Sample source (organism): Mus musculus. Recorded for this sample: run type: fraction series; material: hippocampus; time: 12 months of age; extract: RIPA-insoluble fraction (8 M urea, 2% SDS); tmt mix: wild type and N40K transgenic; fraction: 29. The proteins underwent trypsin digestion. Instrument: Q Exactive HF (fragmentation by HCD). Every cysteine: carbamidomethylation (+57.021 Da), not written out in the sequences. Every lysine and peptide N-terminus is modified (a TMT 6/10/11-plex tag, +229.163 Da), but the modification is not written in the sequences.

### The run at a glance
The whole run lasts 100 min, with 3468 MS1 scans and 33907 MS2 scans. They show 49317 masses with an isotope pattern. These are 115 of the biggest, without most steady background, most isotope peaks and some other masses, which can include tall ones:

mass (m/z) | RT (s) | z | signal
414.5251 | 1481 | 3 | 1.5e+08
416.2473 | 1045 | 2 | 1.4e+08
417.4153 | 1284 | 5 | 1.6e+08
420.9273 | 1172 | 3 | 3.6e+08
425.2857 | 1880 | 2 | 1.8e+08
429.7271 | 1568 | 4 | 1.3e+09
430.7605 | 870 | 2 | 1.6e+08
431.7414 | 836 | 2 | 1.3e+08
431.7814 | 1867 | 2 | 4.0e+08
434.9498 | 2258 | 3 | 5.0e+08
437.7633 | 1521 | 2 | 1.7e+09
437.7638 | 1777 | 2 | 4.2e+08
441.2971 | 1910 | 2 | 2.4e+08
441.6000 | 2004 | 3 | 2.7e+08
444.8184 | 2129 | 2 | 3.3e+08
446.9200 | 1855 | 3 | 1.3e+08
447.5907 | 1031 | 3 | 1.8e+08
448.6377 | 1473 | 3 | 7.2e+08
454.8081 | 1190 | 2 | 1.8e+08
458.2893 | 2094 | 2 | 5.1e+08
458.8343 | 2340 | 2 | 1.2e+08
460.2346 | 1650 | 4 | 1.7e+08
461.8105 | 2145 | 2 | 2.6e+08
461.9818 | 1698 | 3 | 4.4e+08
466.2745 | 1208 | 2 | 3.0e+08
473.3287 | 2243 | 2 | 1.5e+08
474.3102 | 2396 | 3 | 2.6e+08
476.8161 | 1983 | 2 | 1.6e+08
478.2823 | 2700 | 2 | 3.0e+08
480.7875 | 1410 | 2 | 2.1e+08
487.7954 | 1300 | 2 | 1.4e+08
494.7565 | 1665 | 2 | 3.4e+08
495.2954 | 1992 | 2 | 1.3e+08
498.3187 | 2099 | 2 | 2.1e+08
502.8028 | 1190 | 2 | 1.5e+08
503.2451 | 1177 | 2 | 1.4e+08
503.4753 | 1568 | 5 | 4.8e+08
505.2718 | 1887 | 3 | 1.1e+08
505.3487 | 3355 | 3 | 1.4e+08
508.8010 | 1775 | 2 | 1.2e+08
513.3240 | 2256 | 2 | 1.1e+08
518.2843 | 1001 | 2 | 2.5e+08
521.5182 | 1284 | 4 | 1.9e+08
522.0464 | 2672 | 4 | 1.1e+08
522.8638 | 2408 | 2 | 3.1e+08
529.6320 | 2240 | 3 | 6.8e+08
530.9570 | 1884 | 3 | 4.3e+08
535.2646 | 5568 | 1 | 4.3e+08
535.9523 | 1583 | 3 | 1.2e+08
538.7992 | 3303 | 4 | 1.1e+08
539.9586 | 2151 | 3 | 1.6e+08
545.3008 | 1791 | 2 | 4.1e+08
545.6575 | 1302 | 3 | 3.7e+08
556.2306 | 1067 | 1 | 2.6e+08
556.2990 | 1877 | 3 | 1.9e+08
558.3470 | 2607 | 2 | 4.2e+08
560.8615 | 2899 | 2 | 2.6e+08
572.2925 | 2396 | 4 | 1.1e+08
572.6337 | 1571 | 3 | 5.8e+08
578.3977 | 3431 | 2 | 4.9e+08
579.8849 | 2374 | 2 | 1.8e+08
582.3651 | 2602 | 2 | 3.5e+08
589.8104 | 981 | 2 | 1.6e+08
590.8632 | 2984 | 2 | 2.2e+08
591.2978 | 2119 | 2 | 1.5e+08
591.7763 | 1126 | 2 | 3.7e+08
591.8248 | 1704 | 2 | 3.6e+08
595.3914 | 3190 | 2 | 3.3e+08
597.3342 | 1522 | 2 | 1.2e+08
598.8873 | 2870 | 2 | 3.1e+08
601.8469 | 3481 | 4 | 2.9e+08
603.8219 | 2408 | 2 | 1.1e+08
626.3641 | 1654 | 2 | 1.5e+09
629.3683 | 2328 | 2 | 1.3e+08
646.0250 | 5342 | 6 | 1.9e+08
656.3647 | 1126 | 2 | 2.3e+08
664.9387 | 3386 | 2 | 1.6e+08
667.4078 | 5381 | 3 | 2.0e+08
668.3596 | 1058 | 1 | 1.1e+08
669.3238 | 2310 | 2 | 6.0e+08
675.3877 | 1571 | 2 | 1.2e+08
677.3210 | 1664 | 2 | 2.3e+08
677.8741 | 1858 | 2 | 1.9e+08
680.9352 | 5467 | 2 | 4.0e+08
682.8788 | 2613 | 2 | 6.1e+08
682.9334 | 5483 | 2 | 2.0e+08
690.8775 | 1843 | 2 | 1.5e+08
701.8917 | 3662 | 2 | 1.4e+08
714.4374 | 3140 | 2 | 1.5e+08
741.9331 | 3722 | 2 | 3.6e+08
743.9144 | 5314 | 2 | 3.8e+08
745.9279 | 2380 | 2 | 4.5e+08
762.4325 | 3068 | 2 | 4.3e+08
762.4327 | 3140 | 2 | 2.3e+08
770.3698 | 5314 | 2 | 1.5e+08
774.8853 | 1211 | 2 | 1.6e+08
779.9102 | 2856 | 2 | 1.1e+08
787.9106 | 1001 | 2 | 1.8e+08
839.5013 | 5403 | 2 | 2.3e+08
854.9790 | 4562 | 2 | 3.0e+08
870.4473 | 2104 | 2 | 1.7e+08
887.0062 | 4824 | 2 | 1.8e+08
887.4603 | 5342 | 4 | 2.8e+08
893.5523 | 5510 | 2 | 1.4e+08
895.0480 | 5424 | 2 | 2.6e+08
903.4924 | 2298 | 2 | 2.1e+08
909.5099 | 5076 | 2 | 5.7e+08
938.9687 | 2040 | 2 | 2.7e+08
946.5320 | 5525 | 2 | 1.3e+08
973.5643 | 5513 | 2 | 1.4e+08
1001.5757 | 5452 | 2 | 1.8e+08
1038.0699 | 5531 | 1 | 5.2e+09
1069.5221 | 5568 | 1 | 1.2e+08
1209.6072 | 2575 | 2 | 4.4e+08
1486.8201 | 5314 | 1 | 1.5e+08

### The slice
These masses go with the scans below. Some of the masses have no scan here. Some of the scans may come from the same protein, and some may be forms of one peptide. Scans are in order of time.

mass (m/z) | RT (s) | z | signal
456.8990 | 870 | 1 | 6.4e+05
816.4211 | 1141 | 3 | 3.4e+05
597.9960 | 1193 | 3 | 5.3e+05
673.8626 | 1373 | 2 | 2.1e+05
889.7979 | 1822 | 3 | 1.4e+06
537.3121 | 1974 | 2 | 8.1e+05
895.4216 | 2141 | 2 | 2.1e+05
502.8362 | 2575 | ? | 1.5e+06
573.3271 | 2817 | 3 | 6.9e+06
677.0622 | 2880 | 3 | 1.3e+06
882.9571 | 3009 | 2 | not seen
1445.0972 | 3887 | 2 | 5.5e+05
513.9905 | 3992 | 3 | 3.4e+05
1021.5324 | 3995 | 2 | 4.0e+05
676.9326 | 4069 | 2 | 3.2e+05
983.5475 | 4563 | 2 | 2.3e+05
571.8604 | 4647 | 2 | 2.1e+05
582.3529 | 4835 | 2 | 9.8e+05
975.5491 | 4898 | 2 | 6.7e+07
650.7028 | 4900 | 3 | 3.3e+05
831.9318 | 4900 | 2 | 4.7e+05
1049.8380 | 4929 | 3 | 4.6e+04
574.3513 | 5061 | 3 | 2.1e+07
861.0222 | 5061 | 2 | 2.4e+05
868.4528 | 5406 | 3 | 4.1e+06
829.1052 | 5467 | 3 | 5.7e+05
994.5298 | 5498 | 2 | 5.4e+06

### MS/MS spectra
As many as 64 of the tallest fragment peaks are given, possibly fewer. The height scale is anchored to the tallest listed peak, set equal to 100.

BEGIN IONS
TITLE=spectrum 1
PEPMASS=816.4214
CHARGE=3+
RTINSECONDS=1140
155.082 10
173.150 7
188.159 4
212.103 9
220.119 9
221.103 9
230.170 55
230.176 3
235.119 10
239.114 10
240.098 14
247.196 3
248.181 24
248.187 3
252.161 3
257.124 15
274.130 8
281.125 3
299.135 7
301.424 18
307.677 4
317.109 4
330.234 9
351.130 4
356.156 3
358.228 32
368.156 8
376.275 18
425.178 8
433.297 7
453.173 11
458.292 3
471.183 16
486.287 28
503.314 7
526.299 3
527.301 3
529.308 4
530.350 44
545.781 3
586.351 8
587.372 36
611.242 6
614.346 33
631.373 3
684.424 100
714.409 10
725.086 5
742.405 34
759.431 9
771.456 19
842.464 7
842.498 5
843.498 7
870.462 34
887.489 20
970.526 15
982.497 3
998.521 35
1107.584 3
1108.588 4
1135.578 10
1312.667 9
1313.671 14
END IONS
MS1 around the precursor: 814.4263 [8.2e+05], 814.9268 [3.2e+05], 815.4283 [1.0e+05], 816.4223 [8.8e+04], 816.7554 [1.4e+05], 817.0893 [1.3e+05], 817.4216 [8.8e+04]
Candidate sequences:
#1 QQQQQQHPGGSGDASPGPGK	99%
From: Ubiquitin-conjugating enzyme E2Q-like protein 1 (Ube2ql1, E9QMD2)
Peak identities:
y1	376.275
y2	433.297
y3	530.350
y4	587.372
y5	684.424
y6	771.456
y7	842.498
y13	1312.667
b1	358.228
b2	486.287
b3	614.346
b4	742.405
b5	870.462
b6	998.521
b7	1135.578
a1	330.234
a2	458.292
a3	586.351
a4	714.409
a5	842.464
a6	970.526
a7	1107.584
internal PG	155.082
internal PGG	212.103
internal HP	235.119
internal QQ	257.124
internal PGGS	299.135
internal GSGD	317.109
internal PGGSG	356.156
internal PGGSGD	471.183
cleaved tag	230.170
a7 isotope	1108.588
y13 isotope	1313.671

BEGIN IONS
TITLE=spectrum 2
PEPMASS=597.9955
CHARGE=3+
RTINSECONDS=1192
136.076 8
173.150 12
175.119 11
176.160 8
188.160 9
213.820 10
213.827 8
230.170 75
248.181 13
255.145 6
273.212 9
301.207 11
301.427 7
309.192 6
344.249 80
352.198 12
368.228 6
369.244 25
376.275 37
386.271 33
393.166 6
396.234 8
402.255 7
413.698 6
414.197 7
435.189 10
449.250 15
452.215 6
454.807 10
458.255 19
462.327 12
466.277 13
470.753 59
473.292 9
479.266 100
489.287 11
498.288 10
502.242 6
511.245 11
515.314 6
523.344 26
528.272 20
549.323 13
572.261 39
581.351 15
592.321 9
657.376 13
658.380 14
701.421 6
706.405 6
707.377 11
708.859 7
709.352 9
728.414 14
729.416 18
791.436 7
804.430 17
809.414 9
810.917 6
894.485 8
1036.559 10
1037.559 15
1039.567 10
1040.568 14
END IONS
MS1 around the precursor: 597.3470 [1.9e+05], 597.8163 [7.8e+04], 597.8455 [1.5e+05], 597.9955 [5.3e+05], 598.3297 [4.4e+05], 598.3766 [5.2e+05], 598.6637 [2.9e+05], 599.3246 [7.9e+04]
Candidate sequences:
#1 ERPGRYPSEDK	60%
#2 something else	40%
From: Leucine zipper putative tumor suppressor 3 (Lzts3, A2AHG0), if the peptide is right
Peak identities:
y1	376.275
y4	707.377
y5	804.430
b2	515.314
b10²⁺	708.859
y2-H2O	473.292
b2-NH3	498.288
precursor-NH3³⁺	592.321
immonium Y	136.076
cleaved tag	230.170
Probably mixed in: ATSPAAPPPR (2+, m/z 597.35): y1 175.119, b2 402.255, y4 466.277, b3 489.287, b5 657.376, b6 728.414

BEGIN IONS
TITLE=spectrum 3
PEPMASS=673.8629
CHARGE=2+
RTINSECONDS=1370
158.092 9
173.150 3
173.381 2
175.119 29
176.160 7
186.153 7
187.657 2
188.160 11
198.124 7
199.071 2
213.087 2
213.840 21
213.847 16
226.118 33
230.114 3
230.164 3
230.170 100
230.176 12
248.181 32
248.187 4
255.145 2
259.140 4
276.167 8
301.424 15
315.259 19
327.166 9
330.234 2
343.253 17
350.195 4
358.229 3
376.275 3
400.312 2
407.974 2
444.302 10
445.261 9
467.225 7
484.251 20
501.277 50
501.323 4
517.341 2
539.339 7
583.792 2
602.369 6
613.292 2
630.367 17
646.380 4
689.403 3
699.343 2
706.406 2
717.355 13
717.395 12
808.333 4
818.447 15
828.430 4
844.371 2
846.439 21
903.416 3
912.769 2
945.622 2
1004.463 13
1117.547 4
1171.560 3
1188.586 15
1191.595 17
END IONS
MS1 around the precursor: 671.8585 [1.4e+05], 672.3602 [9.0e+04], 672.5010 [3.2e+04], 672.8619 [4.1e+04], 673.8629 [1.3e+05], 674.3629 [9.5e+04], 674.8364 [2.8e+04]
Candidate sequences:
#1 LTGESEPQTR	99%
From: Sodium/potassium-transporting ATPase subunit alpha-3 (Atp1a3, Q6PIC6) (or a close relative)
Peak identities:
y1	175.119
y2	276.167
y4	501.277
y6	717.355
y8	903.416
y9	1004.463
b1	343.253
b2	444.302
b3	501.323
b4	630.367
b5	717.395
b6	846.439
y1-NH3	158.092
y2-NH3	259.140
y4-NH3	484.251
y5-NH3	613.292
y6-H2O	699.343
b6-H2O	828.430
a1	315.259
a4	602.369
a5	689.403
a6	818.447
internal PQT	327.166
cleaved tag	230.170

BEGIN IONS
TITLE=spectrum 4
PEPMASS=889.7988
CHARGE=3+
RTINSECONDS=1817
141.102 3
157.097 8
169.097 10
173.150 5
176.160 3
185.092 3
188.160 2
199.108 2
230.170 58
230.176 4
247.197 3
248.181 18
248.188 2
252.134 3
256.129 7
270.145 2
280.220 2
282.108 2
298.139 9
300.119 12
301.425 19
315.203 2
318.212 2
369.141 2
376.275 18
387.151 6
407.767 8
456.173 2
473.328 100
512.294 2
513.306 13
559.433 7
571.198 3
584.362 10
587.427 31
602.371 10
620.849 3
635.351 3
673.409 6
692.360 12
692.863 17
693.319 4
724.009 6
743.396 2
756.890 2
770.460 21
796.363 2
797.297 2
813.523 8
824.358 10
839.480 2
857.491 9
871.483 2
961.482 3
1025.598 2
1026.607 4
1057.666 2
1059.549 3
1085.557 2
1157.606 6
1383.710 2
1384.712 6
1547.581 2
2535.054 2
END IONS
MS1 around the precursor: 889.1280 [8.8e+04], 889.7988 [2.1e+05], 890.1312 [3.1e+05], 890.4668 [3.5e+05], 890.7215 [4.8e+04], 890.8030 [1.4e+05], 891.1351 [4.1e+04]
Candidate sequences:
#1 KPEPDGGEDQPSDSPAEPK	99%
From: OTU domain-containing protein 7B (Otud7b, B2RUR8)
Peak identities:
y1	376.275
y2	473.328
y3	602.371
y4	673.409
y5	770.460
y6	857.491
y8	1059.549
b1	587.427
b3	813.523
b5	1025.598
b5²⁺	513.306
b9	1383.710
b9²⁺	692.360
y3-H2O	584.362
y6-H2O	839.480
a1	559.433
internal PA-CO	141.102
internal PS-CO	157.097
internal PA	169.097
internal PS	185.092
internal SPA	256.129
internal PSD-H2O	282.108
internal PAE	298.139
internal PSD	300.119
internal PSDS	387.151
internal PDGGE	456.173
internal PDGGED	571.198
cleaved tag	230.170
b9²⁺ isotope	692.863

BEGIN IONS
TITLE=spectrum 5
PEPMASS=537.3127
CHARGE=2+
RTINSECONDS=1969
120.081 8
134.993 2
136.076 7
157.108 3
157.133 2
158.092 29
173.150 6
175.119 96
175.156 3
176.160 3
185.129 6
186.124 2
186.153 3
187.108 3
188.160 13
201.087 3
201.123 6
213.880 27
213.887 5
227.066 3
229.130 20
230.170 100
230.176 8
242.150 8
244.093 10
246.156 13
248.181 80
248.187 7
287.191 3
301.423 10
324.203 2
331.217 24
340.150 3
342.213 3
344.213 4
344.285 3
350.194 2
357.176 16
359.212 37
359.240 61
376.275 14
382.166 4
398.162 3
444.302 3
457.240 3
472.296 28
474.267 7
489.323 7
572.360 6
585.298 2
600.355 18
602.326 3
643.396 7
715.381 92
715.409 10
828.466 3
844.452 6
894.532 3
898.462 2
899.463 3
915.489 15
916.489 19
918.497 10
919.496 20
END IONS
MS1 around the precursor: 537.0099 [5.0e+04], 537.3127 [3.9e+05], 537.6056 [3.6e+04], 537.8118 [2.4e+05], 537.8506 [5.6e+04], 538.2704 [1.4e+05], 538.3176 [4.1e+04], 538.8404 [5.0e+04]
Candidate sequences:
#1 ELQDIAR	99%
From: Ubiquitin-conjugating enzyme E2Q-like protein 1 (Ube2ql1, E9QMD2)
Peak identities:
y1	175.119
y2	246.156
y3	359.240
y4	474.267
y5	602.326
y6	715.409
b1	359.212
b2	472.296
b3	600.355
b4	715.381
b5	828.466
y1-H2O	157.108
y1-NH3	158.092
y2-NH3	229.130
y3-NH3	342.213
y4-NH3	457.240
y5-NH3	585.298
a1	331.217
a2	444.302
a3	572.360
internal IA-CO	157.133
internal IA	185.129
internal LQ	242.150
internal QD	244.093
internal LQD	357.176
cleaved tag	230.170

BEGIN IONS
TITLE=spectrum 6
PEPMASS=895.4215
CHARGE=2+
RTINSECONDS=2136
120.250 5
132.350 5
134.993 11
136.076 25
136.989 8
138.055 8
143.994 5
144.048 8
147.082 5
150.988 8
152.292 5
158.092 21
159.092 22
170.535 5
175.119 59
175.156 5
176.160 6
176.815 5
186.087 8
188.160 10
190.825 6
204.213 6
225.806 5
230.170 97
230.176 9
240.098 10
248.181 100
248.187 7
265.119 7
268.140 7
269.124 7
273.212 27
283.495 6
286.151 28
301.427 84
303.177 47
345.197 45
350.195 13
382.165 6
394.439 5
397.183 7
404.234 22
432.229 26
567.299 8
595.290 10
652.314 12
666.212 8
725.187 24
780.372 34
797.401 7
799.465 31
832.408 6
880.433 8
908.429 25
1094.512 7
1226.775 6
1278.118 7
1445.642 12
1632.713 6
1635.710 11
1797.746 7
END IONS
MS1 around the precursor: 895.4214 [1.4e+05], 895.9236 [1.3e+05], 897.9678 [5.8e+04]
Candidate sequences:
#1 DSYGQQWTYEQR	99%
From: Sodium/potassium-transporting ATPase subunit alpha-3 (Atp1a3, Q6PIC6) (or a close relative)
Peak identities:
y1	175.119
y2	303.177
y11	1445.642
b1	345.197
b2	432.229
b3	595.290
b4	652.314
b5	780.372
b6	908.429
b7	1094.512
y1-NH3	158.092
y2-NH3	286.151
a2	404.234
a3	567.299
a6	880.433
immonium Y	136.076
immonium W	159.092
cleaved tag	230.170

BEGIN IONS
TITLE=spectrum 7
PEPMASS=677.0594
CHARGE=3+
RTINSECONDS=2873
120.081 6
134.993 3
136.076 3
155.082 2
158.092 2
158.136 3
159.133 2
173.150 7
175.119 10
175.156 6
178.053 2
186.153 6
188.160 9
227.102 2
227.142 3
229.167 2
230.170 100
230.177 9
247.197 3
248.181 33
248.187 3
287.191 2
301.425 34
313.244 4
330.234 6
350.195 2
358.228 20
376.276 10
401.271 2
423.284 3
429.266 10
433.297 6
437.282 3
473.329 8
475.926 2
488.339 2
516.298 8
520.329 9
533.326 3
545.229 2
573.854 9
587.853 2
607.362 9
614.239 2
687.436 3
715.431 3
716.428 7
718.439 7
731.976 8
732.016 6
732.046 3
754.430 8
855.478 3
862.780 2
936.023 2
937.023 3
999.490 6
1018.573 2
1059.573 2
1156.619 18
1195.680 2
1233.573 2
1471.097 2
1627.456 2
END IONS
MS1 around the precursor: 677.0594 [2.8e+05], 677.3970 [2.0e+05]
Candidate sequences:
#1 QASKPGFTFSSGK	99%
From: Coilin (Coil, Q5SU73)
Peak identities:
y1	376.276
y2	433.297
y3	520.329
y4	607.362
y5	754.430
y6	855.478
y8	1059.573
y9	1156.619
b1	358.228
b2	429.266
b3	516.298
b4²⁺	437.282
b7²⁺	587.853
a1	330.234
a2	401.271
immonium F	120.081
cleaved tag	230.170

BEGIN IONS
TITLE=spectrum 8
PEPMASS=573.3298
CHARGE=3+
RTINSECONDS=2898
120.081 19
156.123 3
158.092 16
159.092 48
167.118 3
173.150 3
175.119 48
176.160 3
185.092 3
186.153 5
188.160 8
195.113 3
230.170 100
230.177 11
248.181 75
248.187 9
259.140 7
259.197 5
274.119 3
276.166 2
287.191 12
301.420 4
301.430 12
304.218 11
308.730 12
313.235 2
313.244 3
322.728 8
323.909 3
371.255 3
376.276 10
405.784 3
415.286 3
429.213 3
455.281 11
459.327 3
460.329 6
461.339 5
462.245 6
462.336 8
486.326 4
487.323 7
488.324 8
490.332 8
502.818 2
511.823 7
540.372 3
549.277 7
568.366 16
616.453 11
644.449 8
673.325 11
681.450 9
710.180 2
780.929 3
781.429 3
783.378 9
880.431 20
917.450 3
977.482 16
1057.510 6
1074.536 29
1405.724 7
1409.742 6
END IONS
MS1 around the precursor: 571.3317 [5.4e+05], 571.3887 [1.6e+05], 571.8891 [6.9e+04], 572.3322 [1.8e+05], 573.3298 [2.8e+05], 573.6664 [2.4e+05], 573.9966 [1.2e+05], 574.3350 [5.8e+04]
Candidate sequences:
#1 GKPPPSFSWTR	99%
From: Neuronal cell adhesion molecule (Nrcam, Q810U4)
Peak identities:
y1	175.119
y2	276.166
y3	462.245
y4	549.277
y6	783.378
y7	880.431
y8	977.482
y9	1074.536
b1	287.191
b2	644.449
b2²⁺	322.728
b3²⁺	371.255
b6²⁺	511.823
y1-NH3	158.092
y2-NH3	259.140
y9-NH3	1057.510
b6-H2O²⁺	502.818
a1	259.197
a2	616.453
internal PP-CO	167.118
internal PS	185.092
internal PP	195.113
internal SW	274.119
internal PPSF	429.213
immonium F	120.081
immonium W	159.092
cleaved tag	230.170

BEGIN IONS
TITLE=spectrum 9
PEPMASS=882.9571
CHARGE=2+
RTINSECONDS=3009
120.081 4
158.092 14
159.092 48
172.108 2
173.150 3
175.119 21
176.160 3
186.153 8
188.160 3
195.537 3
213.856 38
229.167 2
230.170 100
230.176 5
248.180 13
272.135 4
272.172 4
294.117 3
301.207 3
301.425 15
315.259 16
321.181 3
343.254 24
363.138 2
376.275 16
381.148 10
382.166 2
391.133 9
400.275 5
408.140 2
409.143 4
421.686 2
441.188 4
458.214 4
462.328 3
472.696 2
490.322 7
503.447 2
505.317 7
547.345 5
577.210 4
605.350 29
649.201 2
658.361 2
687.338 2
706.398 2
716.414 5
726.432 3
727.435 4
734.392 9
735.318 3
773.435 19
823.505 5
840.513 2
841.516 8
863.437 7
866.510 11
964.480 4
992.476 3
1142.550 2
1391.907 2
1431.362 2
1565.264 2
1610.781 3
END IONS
Candidate sequences:
#1 LFDEEEGPNEK	99%
From: 17S U2 SnRNP complex component HTATSF1 (Htatsf1, Q8BGC0)
Peak identities:
y1	376.275
y2	505.317
y4	716.414
y5	773.435
b1	343.254
b2	490.322
b3	605.350
b4	734.392
b5	863.437
b6	992.476
y8-H2O	1142.550
a1	315.259
a2	462.328
a4	706.398
a6	964.480
immonium F	120.081
cleaved tag	230.170

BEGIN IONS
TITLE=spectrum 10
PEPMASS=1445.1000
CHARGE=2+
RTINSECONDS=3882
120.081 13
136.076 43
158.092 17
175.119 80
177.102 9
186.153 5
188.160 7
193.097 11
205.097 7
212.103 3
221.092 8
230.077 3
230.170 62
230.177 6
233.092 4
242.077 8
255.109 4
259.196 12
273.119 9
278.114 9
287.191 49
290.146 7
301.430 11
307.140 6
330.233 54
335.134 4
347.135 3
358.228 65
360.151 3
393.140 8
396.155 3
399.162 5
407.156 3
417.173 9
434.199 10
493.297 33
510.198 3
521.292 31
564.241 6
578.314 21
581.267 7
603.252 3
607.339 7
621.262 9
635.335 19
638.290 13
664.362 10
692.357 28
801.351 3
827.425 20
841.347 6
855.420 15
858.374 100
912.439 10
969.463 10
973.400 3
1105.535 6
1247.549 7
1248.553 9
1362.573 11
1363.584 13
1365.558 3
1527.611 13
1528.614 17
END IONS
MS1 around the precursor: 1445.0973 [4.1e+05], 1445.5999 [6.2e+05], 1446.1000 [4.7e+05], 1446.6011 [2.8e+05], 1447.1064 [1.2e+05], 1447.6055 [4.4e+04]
Candidate sequences:
#1 GAYGGGYGGYDDYGGYNDGYGFGSDR	99%
From: Heterogeneous nuclear ribonucleoprotein H2 (Hnrnph2, P70333)
Peak identities:
y1	175.119
y2	290.146
y4	434.199
y5	581.267
y6	638.290
y7	801.351
y8	858.374
y9	973.400
y14	1527.611
b1	287.191
b2	358.228
b3	521.292
b4	578.314
b5	635.335
b6	692.357
b7	855.420
b8	912.439
b9	969.463
b11	1247.549
b12	1362.573
y1-NH3	158.092
y2-NH3	273.119
y3-NH3	360.151
y4-NH3	417.173
y5-NH3	564.241
y6-NH3	621.262
y8-NH3	841.347
a1	259.196
a2	330.233
a3	493.297
a5	607.339
a6	664.362
a7	827.425
internal GF-CO	177.102
internal YG-CO	193.097
internal GF	205.097
internal YG	221.092
internal ND	230.077
internal YN	278.114
internal GYN	335.134
internal YND	393.140
internal FGSD	407.156
immonium F	120.081
immonium Y	136.076
cleaved tag	230.170
b11 isotope	1248.553
b12 isotope	1363.584
y14 isotope	1528.614

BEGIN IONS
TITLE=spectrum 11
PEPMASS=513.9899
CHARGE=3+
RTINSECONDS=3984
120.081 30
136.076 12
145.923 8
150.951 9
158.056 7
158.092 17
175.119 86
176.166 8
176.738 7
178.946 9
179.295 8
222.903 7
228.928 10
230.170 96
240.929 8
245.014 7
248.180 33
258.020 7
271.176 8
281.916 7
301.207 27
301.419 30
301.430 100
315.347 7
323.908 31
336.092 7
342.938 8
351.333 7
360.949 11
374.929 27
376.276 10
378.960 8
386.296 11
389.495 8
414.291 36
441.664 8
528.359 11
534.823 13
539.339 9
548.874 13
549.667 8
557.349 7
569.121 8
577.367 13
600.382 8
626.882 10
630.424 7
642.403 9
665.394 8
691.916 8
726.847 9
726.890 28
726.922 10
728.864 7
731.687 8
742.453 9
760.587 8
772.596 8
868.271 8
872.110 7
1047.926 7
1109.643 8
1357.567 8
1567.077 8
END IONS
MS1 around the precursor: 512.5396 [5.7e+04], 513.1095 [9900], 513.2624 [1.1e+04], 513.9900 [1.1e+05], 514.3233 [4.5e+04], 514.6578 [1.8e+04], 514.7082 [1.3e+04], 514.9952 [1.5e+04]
Candidate sequences:
#1 AIVERAAQLAIR	99%
From: Large ribosomal subunit protein eL32 (Rpl32, P62911) (or a close relative)
Peak identities:
y1	175.119
y5	600.382
y7	742.453
b1	301.207
b2	414.291
b4	642.403
b8²⁺	534.823
b10²⁺	626.882
y1-NH3	158.092
y2-NH3	271.176
y10-NH3	1109.643
a2	386.296
cleaved tag	230.170

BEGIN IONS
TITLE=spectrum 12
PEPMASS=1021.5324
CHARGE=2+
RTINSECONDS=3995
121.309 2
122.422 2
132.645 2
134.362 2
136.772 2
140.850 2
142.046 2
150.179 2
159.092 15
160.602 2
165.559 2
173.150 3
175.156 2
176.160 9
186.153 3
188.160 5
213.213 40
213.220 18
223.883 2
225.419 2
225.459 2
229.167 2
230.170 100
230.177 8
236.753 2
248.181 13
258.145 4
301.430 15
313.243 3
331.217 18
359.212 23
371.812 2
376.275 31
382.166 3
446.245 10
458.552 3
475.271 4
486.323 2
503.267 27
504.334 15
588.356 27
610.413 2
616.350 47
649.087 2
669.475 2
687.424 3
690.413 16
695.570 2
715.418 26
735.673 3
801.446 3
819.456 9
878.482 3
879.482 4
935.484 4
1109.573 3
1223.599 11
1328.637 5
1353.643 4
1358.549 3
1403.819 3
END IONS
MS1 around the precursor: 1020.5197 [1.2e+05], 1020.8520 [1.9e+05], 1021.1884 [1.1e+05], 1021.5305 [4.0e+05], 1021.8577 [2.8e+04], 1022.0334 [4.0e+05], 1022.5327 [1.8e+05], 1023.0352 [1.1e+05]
Candidate sequences:
#1 ESGLVYTEDEWQK	99%
From: OTU domain-containing protein 7B (Otud7b, B2RUR8)
Peak identities:
y1	376.275
y2	504.334
y3	690.413
y4	819.456
b1	359.212
b2	446.245
b3	503.267
b4	616.350
b5	715.418
b6	878.482
b9	1223.599
y2-H2O	486.323
y4-H2O	801.446
a1	331.217
a3	475.271
a4	588.356
a5	687.424
internal SGL	258.145
immonium W	159.092
cleaved tag	230.170

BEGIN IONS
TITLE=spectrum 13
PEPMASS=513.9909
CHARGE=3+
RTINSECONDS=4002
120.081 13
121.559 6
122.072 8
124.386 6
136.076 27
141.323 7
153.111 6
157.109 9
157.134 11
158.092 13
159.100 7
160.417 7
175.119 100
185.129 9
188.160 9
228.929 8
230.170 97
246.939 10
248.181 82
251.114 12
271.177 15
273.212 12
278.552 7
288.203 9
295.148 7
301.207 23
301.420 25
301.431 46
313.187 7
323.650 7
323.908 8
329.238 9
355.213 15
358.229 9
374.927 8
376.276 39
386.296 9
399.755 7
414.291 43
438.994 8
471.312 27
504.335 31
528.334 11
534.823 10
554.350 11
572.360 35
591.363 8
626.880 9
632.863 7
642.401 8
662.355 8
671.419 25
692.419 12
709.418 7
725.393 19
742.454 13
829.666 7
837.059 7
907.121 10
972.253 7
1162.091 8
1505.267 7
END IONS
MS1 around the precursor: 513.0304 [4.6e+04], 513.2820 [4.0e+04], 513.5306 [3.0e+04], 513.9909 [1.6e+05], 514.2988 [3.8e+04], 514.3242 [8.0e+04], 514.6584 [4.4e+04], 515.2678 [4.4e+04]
Same precursor as scan 11 and at about the same time. Shared peaks include that scan's b1, b2, b4, b8²⁺, b10²⁺, y1 and y7.
Candidate sequences:
#1 AIVERAAQLAIR	99%
From: Large ribosomal subunit protein eL32 (Rpl32, P62911) (or a close relative)
Peak identities:
y1	175.119
y2	288.203
y6	671.419
y7	742.454
b1	301.207
b2	414.291
b4	642.401
b5²⁺	399.755
b8²⁺	534.823
b9²⁺	591.363
b10²⁺	626.880
y1-H2O	157.109
y1-NH3	158.092
y2-NH3	271.177
a1	273.212
a2	386.296
internal AQL	313.187
cleaved tag	230.170

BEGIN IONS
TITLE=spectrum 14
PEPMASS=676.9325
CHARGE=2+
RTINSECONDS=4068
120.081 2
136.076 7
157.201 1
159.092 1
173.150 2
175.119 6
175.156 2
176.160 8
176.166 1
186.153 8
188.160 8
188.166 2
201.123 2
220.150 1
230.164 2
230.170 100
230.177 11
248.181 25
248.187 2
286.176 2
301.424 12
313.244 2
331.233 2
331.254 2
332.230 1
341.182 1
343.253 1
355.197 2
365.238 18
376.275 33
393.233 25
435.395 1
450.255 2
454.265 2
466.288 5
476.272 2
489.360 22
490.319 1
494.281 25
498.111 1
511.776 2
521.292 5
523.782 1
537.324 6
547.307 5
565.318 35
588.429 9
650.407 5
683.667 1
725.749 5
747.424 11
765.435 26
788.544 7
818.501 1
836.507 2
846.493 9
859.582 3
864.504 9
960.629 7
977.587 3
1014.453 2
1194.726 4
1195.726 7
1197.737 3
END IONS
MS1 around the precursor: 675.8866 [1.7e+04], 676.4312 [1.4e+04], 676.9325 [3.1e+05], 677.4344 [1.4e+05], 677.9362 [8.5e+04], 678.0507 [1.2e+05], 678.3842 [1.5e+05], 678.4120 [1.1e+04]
Candidate sequences:
#1 YTAISVIK	99%
From: Dedicator of cytokinesis protein 11 (Dock11, A2AF47)
Peak identities:
y1	376.275
y2	489.360
y3	588.429
y5	788.544
y6	859.582
y7	960.629
b1	393.233
b2	494.281
b3	565.318
b5	765.435
b6	864.504
b7	977.587
b2-H2O	476.272
b3-H2O	547.307
b5-H2O	747.424
b6-H2O	846.493
a1	365.238
a2	466.288
a3	537.324
a6	836.507
internal IS	201.123
internal TAI	286.176
immonium Y	136.076
cleaved tag	230.170

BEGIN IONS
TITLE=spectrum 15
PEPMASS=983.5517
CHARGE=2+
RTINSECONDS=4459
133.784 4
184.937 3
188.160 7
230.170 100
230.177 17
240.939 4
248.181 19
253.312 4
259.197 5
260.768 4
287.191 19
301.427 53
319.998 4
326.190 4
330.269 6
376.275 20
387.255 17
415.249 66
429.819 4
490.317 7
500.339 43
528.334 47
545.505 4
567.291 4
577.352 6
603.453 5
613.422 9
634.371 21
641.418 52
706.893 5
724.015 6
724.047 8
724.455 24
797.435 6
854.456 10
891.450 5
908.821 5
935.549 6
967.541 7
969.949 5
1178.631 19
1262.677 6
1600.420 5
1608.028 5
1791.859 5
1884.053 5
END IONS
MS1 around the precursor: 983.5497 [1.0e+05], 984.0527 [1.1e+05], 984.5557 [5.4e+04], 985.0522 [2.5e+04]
Candidate sequences:
#1 GQILM[Oxidation]PNIGYGSNK	99%
From: Large ribosomal subunit protein eL32 (Rpl32, P62911)
Peak identities:
y1	376.275
y2	490.317
y3	577.352
y4	634.371
y5	797.435
y6	854.456
y7	967.541
y9	1178.631
b1	287.191
b2	415.249
b3	528.334
b4	641.418
b5-CH4SO	724.455
b7-CH4SO	935.549
a1	259.197
a2	387.255
a3	500.339
a4	613.422
cleaved tag	230.170

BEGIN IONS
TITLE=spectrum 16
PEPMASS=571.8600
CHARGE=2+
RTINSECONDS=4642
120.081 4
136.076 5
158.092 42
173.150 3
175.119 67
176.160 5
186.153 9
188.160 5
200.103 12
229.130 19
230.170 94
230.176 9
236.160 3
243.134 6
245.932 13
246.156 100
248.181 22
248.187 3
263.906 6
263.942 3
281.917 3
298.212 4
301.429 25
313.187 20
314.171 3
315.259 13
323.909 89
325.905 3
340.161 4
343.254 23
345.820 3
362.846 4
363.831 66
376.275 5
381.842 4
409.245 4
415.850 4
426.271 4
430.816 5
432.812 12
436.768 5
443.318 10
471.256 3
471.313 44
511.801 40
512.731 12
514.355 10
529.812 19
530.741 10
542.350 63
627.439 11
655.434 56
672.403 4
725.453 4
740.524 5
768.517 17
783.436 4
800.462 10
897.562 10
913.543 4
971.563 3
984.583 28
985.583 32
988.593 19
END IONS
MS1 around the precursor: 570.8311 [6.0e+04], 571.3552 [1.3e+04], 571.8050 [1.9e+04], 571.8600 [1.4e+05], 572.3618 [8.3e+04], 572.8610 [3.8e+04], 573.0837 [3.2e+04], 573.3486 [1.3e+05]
Candidate sequences:
#1 LQALLEAR	99%
From: E3 ubiquitin-protein ligase TRIP12 (Trip12, G5E870)
Peak identities:
y1	175.119
y2	246.156
y6	672.403
y7	800.462
b1	343.254
b2	471.313
b3	542.350
b4	655.434
b5	768.517
b6	897.562
y1-NH3	158.092
y2-NH3	229.130
y4-NH3	471.256
y7-NH3	783.436
a1	315.259
a2	443.318
a3	514.355
a4	627.439
a5	740.524
internal QA	200.103
internal LE	243.134
internal ALL	298.212
internal QAL	313.187
internal LEA	314.171
internal QALL	426.271
cleaved tag	230.170

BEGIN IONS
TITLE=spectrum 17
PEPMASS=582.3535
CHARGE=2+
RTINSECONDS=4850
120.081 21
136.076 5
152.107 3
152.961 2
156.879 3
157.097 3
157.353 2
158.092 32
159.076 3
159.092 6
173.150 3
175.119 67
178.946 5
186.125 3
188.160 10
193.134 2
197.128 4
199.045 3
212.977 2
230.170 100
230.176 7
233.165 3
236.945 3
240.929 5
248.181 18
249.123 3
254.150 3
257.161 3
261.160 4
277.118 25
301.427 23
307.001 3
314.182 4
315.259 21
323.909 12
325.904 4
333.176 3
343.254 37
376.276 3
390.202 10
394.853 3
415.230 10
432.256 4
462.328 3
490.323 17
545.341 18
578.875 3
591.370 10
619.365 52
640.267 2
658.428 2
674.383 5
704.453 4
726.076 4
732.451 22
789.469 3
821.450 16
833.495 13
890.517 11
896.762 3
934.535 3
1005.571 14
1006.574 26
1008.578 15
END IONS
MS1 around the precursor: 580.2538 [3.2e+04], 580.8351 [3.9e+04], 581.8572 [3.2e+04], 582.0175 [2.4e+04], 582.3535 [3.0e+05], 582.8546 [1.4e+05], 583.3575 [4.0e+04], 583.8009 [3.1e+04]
Candidate sequences:
#1 LFELTGVR	99%
From: VIP36-like protein (Lman2l, P59481)
Peak identities:
y1	175.119
y4	432.256
y5	545.341
y6	674.383
y7	821.450
b1	343.254
b2	490.323
b3	619.365
b4	732.451
b5	833.495
b6	890.517
y1-NH3	158.092
y2-NH3	257.161
y3-NH3	314.182
y4-NH3	415.230
a1	315.259
a2	462.328
a3	591.370
a4	704.453
internal GV	157.097
internal TG	159.076
internal FE-CO	249.123
internal FE	277.118
internal FEL	390.202
immonium F	120.081
cleaved tag	230.170

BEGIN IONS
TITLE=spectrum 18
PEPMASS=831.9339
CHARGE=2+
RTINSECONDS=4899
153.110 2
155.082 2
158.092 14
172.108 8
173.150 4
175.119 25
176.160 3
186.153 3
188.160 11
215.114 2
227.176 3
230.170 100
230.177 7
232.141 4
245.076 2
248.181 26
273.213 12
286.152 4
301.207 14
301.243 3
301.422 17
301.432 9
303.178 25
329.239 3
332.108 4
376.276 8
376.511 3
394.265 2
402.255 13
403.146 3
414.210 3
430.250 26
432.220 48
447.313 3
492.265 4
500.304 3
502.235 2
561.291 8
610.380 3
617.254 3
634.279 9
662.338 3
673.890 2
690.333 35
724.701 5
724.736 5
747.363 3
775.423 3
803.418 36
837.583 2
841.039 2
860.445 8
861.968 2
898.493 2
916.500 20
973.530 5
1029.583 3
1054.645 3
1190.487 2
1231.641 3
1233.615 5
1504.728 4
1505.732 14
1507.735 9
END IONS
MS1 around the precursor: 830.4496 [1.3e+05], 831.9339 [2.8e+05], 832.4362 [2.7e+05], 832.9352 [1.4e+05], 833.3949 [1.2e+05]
Candidate sequences:
#1 AEMELLISDEAGR	99%
From: Ubiquitin carboxyl-terminal hydrolase 20 (Usp20, Q8C6M1)
Peak identities:
y1	175.119
y2	232.141
y3	303.178
y4	432.220
y6	634.279
y7	747.363
y8	860.445
y9	973.530
y11	1233.615
b1	301.207
b2	430.250
b3	561.291
b4	690.333
b5	803.418
b6	916.500
b7	1029.583
b9	1231.641
y1-NH3	158.092
y2-NH3	215.114
y3-NH3	286.152
y4-H2O	414.210
y6-NH3	617.254
b6-H2O	898.493
a1	273.213
a2	402.255
a4	662.338
a5	775.423
internal LL	227.176
internal DE	245.076
internal SDE	332.108
internal SDEA	403.146
cleaved tag	230.170

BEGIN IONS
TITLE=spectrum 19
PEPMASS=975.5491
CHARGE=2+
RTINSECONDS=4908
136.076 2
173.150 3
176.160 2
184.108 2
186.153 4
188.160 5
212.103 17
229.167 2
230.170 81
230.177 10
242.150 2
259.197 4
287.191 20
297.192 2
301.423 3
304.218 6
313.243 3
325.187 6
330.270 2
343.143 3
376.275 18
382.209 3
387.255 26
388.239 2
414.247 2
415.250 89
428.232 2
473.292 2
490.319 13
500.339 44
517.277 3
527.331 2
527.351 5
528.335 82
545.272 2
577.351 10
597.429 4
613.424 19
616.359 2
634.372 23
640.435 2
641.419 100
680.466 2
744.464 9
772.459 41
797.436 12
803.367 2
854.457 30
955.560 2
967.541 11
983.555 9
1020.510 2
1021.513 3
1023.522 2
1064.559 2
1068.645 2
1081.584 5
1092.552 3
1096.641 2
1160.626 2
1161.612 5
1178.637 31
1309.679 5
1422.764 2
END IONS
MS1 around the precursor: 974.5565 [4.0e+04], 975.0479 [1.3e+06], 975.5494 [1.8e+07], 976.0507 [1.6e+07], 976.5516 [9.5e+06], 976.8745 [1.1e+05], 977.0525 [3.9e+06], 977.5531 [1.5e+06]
Compared with scan 15, the neutral mass is about 16.01 Da lighter. Recurring here: that scan's y1, y2, y3, y4, y5, y6, y7 and y9.
Candidate sequences:
#1 GQILMPNIGYGSNK	99%
From: Large ribosomal subunit protein eL32 (Rpl32, P62911)
Peak identities:
y1	376.275
y2	490.319
y3	577.351
y4	634.372
y5	797.436
y6	854.457
y7	967.541
y8	1081.584
y9	1178.637
y10	1309.679
y11	1422.764
b1	287.191
b2	415.250
b3	528.335
b4	641.419
b5	772.459
b7	983.555
b8	1096.641
y2-NH3	473.292
y4-H2O	616.359
y8-NH3	1064.559
y9-H2O	1160.626
y9-NH3	1161.612
a1	259.197
a2	387.255
a3	500.339
a4	613.424
a5	744.464
a7	955.560
a8	1068.645
internal PN-CO	184.108
internal PN	212.103
internal QI	242.150
internal PNI	325.187
internal MPN	343.143
internal PNIG	382.209
internal PNIGY	545.272
immonium Y	136.076
cleaved tag	230.170

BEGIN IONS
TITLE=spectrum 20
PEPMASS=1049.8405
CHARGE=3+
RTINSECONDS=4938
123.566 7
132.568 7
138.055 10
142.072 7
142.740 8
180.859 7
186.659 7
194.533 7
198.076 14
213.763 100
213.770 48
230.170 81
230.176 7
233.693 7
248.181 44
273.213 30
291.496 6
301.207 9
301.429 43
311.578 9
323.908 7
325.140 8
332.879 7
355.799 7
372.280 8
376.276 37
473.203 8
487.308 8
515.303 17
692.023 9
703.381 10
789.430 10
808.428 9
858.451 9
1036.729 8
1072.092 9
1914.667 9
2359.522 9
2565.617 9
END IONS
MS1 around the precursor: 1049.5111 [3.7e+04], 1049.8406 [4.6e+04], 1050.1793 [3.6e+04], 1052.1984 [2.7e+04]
Candidate sequences: none found

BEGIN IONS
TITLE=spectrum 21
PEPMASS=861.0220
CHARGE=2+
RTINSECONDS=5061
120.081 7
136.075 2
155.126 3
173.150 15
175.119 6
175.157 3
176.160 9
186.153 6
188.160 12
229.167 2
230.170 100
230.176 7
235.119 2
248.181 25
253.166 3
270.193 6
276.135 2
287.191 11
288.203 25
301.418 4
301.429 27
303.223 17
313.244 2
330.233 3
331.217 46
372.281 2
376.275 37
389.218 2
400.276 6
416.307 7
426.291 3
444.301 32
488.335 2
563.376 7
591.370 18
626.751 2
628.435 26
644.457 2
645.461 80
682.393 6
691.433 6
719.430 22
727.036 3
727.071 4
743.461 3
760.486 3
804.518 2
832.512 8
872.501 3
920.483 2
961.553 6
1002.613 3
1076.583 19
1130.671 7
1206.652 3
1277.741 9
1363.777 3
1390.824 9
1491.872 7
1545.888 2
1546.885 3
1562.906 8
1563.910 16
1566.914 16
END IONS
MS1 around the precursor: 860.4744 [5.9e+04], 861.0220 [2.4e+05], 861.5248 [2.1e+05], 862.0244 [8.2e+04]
Candidate sequences:
#1 TLFQLEDLRK	99%
From: Unconventional myosin-Ib (Myo1b, P46735)
Peak identities:
y1	376.275
y3	645.461
y4	760.486
y6	1002.613
y7	1130.671
y8	1277.741
y9	1390.824
b1	331.217
b2	444.301
b3	591.370
b4	719.430
b5	832.512
b6	961.553
b7	1076.583
y3-NH3	628.435
y4-NH3	743.461
y5-NH3	872.501
b2-H2O	426.291
a1	303.223
a2	416.307
a3	563.376
a4	691.433
a5	804.518
internal LR	270.193
internal FQ	276.135
internal LFQ	389.218
immonium F	120.081
cleaved tag	230.170

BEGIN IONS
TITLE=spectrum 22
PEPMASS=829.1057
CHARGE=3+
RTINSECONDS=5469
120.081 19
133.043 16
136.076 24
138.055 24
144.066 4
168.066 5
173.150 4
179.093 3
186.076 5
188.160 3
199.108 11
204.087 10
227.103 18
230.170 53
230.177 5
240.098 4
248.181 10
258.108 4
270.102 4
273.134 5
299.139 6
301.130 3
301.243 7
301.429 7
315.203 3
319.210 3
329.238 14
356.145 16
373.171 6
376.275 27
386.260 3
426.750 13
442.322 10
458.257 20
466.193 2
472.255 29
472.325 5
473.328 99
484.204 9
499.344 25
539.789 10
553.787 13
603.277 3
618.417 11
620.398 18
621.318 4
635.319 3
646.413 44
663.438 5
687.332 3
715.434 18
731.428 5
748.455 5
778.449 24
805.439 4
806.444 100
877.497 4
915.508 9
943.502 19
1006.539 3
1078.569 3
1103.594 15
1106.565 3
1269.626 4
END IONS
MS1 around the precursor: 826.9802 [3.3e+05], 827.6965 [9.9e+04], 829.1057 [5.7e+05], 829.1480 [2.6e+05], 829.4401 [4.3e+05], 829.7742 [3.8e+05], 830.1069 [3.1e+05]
Candidate sequences:
#1 VLGFCHYYLPEEQFPK	99%
From: Sodium/potassium-transporting ATPase subunit alpha-3 (Atp1a3, Q6PIC6)
Peak identities:
y1	376.275
y2	473.328
y3	620.398
y4	748.455
y5	877.497
y6	1006.539
y7	1103.594
b1	329.238
b2	442.322
b3	499.344
b4	646.413
b5	806.444
b6	943.502
b6²⁺	472.255
b7	1106.565
b7²⁺	553.787
b8	1269.626
b8²⁺	635.319
y4-NH3	731.428
a1	301.243
a4	618.417
a5	778.449
a6	915.508
a7	1078.569
internal PE-CO	199.108
internal PE	227.103
internal EQ-H2O	240.098
internal EQ	258.108
internal HY-CO	273.134
internal HY	301.130
internal PEE	356.145
internal PEEQ	484.204
immonium F	120.081
immonium C(cam)	133.043
immonium Y	136.076
cleaved tag	230.170

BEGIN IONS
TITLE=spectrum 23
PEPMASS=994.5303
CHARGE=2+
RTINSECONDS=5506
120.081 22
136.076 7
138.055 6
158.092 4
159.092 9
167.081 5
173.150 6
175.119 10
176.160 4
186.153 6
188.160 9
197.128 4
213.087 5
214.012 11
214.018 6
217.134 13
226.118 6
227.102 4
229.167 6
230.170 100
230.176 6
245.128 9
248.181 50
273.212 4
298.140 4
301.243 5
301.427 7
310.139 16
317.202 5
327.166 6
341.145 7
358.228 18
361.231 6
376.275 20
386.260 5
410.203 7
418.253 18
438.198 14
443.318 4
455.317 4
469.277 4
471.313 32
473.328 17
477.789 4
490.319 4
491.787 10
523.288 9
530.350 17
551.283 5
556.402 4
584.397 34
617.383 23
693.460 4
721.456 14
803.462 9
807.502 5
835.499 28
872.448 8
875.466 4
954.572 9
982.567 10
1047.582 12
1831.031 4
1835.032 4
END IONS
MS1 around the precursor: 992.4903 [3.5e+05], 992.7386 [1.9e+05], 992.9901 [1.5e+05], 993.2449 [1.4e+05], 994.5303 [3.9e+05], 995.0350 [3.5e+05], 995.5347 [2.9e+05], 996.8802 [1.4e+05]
Candidate sequences:
#1 SLEQSEAAVAQVLEER	60%
#2 something else	40%
From: Leucine zipper putative tumor suppressor 3 (Lzts3, A2AHG0), if the peptide is right
Peak identities:
y1	175.119
b1	317.202
y1-NH3	158.092
cleaved tag	230.170
Probably mixed in: QLLHNFPPDQLTSSGAPFWSGPK (3+, m/z 994.87): y1 376.275, b2 471.313, y2 473.328, y3 530.350, b3 584.397, y4 617.383, b4 721.456, y5 803.462, b5 835.499, b6 982.567, y7 1047.582

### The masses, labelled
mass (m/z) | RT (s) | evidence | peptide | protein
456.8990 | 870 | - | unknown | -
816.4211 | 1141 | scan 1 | QQQQQQHPGGSGDASPGPGK | Ube2ql1
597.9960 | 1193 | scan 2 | ERPGRYPSEDK (uncertain) | Lzts3, if the peptide is right
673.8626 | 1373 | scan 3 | LTGESEPQTR | Atp1a3 (or a close relative)
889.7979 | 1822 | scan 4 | KPEPDGGEDQPSDSPAEPK | Otud7b
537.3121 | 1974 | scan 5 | ELQDIAR | Ube2ql1
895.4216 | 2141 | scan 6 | DSYGQQWTYEQR | Atp1a3 (or a close relative)
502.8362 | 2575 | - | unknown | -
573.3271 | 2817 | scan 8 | GKPPPSFSWTR | Nrcam
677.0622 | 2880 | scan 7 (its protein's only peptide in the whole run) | QASKPGFTFSSGK | Coil (rests on one peptide)
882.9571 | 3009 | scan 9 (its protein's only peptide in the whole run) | LFDEEEGPNEK | Htatsf1 (rests on one peptide)
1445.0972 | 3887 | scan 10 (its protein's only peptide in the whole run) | GAYGGGYGGYDDYGGYNDGYGFGSDR | Hnrnph2 (rests on one peptide)
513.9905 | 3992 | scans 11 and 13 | AIVERAAQLAIR | Rpl32 (or a close relative)
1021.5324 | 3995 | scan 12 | ESGLVYTEDEWQK | Otud7b
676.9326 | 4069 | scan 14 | YTAISVIK | Dock11
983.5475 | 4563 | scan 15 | GQILM[Oxidation]PNIGYGSNK | Rpl32
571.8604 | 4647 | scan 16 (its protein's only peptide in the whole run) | LQALLEAR | Trip12 (rests on one peptide)
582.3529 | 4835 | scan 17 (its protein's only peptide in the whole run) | LFELTGVR | Lman2l (rests on one peptide)
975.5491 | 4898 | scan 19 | GQILMPNIGYGSNK | Rpl32
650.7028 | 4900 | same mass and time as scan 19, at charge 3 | GQILMPNIGYGSNK | Rpl32
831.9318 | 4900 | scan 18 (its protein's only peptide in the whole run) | AEMELLISDEAGR | Usp20 (rests on one peptide)
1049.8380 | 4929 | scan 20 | unknown | -
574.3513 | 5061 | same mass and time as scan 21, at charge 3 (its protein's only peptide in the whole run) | TLFQLEDLRK | Myo1b (rests on one peptide)
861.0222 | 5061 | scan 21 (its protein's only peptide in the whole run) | TLFQLEDLRK | Myo1b (rests on one peptide)
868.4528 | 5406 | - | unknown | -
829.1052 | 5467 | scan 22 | VLGFCHYYLPEEQFPK | Atp1a3
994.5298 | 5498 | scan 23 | SLEQSEAAVAQVLEER (uncertain) | Lzts3, if the peptide is right

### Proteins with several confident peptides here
- Scans 1 and 5: 2 peptides of Ubiquitin-conjugating enzyme E2Q-like protein 1 (Ube2ql1, E9QMD2). These scans cover residues 52-71 and 146-152 of its 304 residues.
- Scans 3, 6 and 22: 3 peptides of Sodium/potassium-transporting ATPase subunit alpha-3 (Atp1a3, Q6PIC6). These scans cover residues 208-217, 542-557 and 890-901 of its 1013 residues. 2 of the peptides could also come from a close relative.
- Scans 4 and 12: 2 peptides of OTU domain-containing protein 7B (Otud7b, B2RUR8). These scans cover residues 244-256 and 667-685 of its 840 residues.
- Scans 11, 13, 15 and 19: 2 peptides of Large ribosomal subunit protein eL32 (Rpl32, P62911). These scans cover residues 51-64 and 110-121 of its 135 residues. 1 of the peptides could also come from a close relative.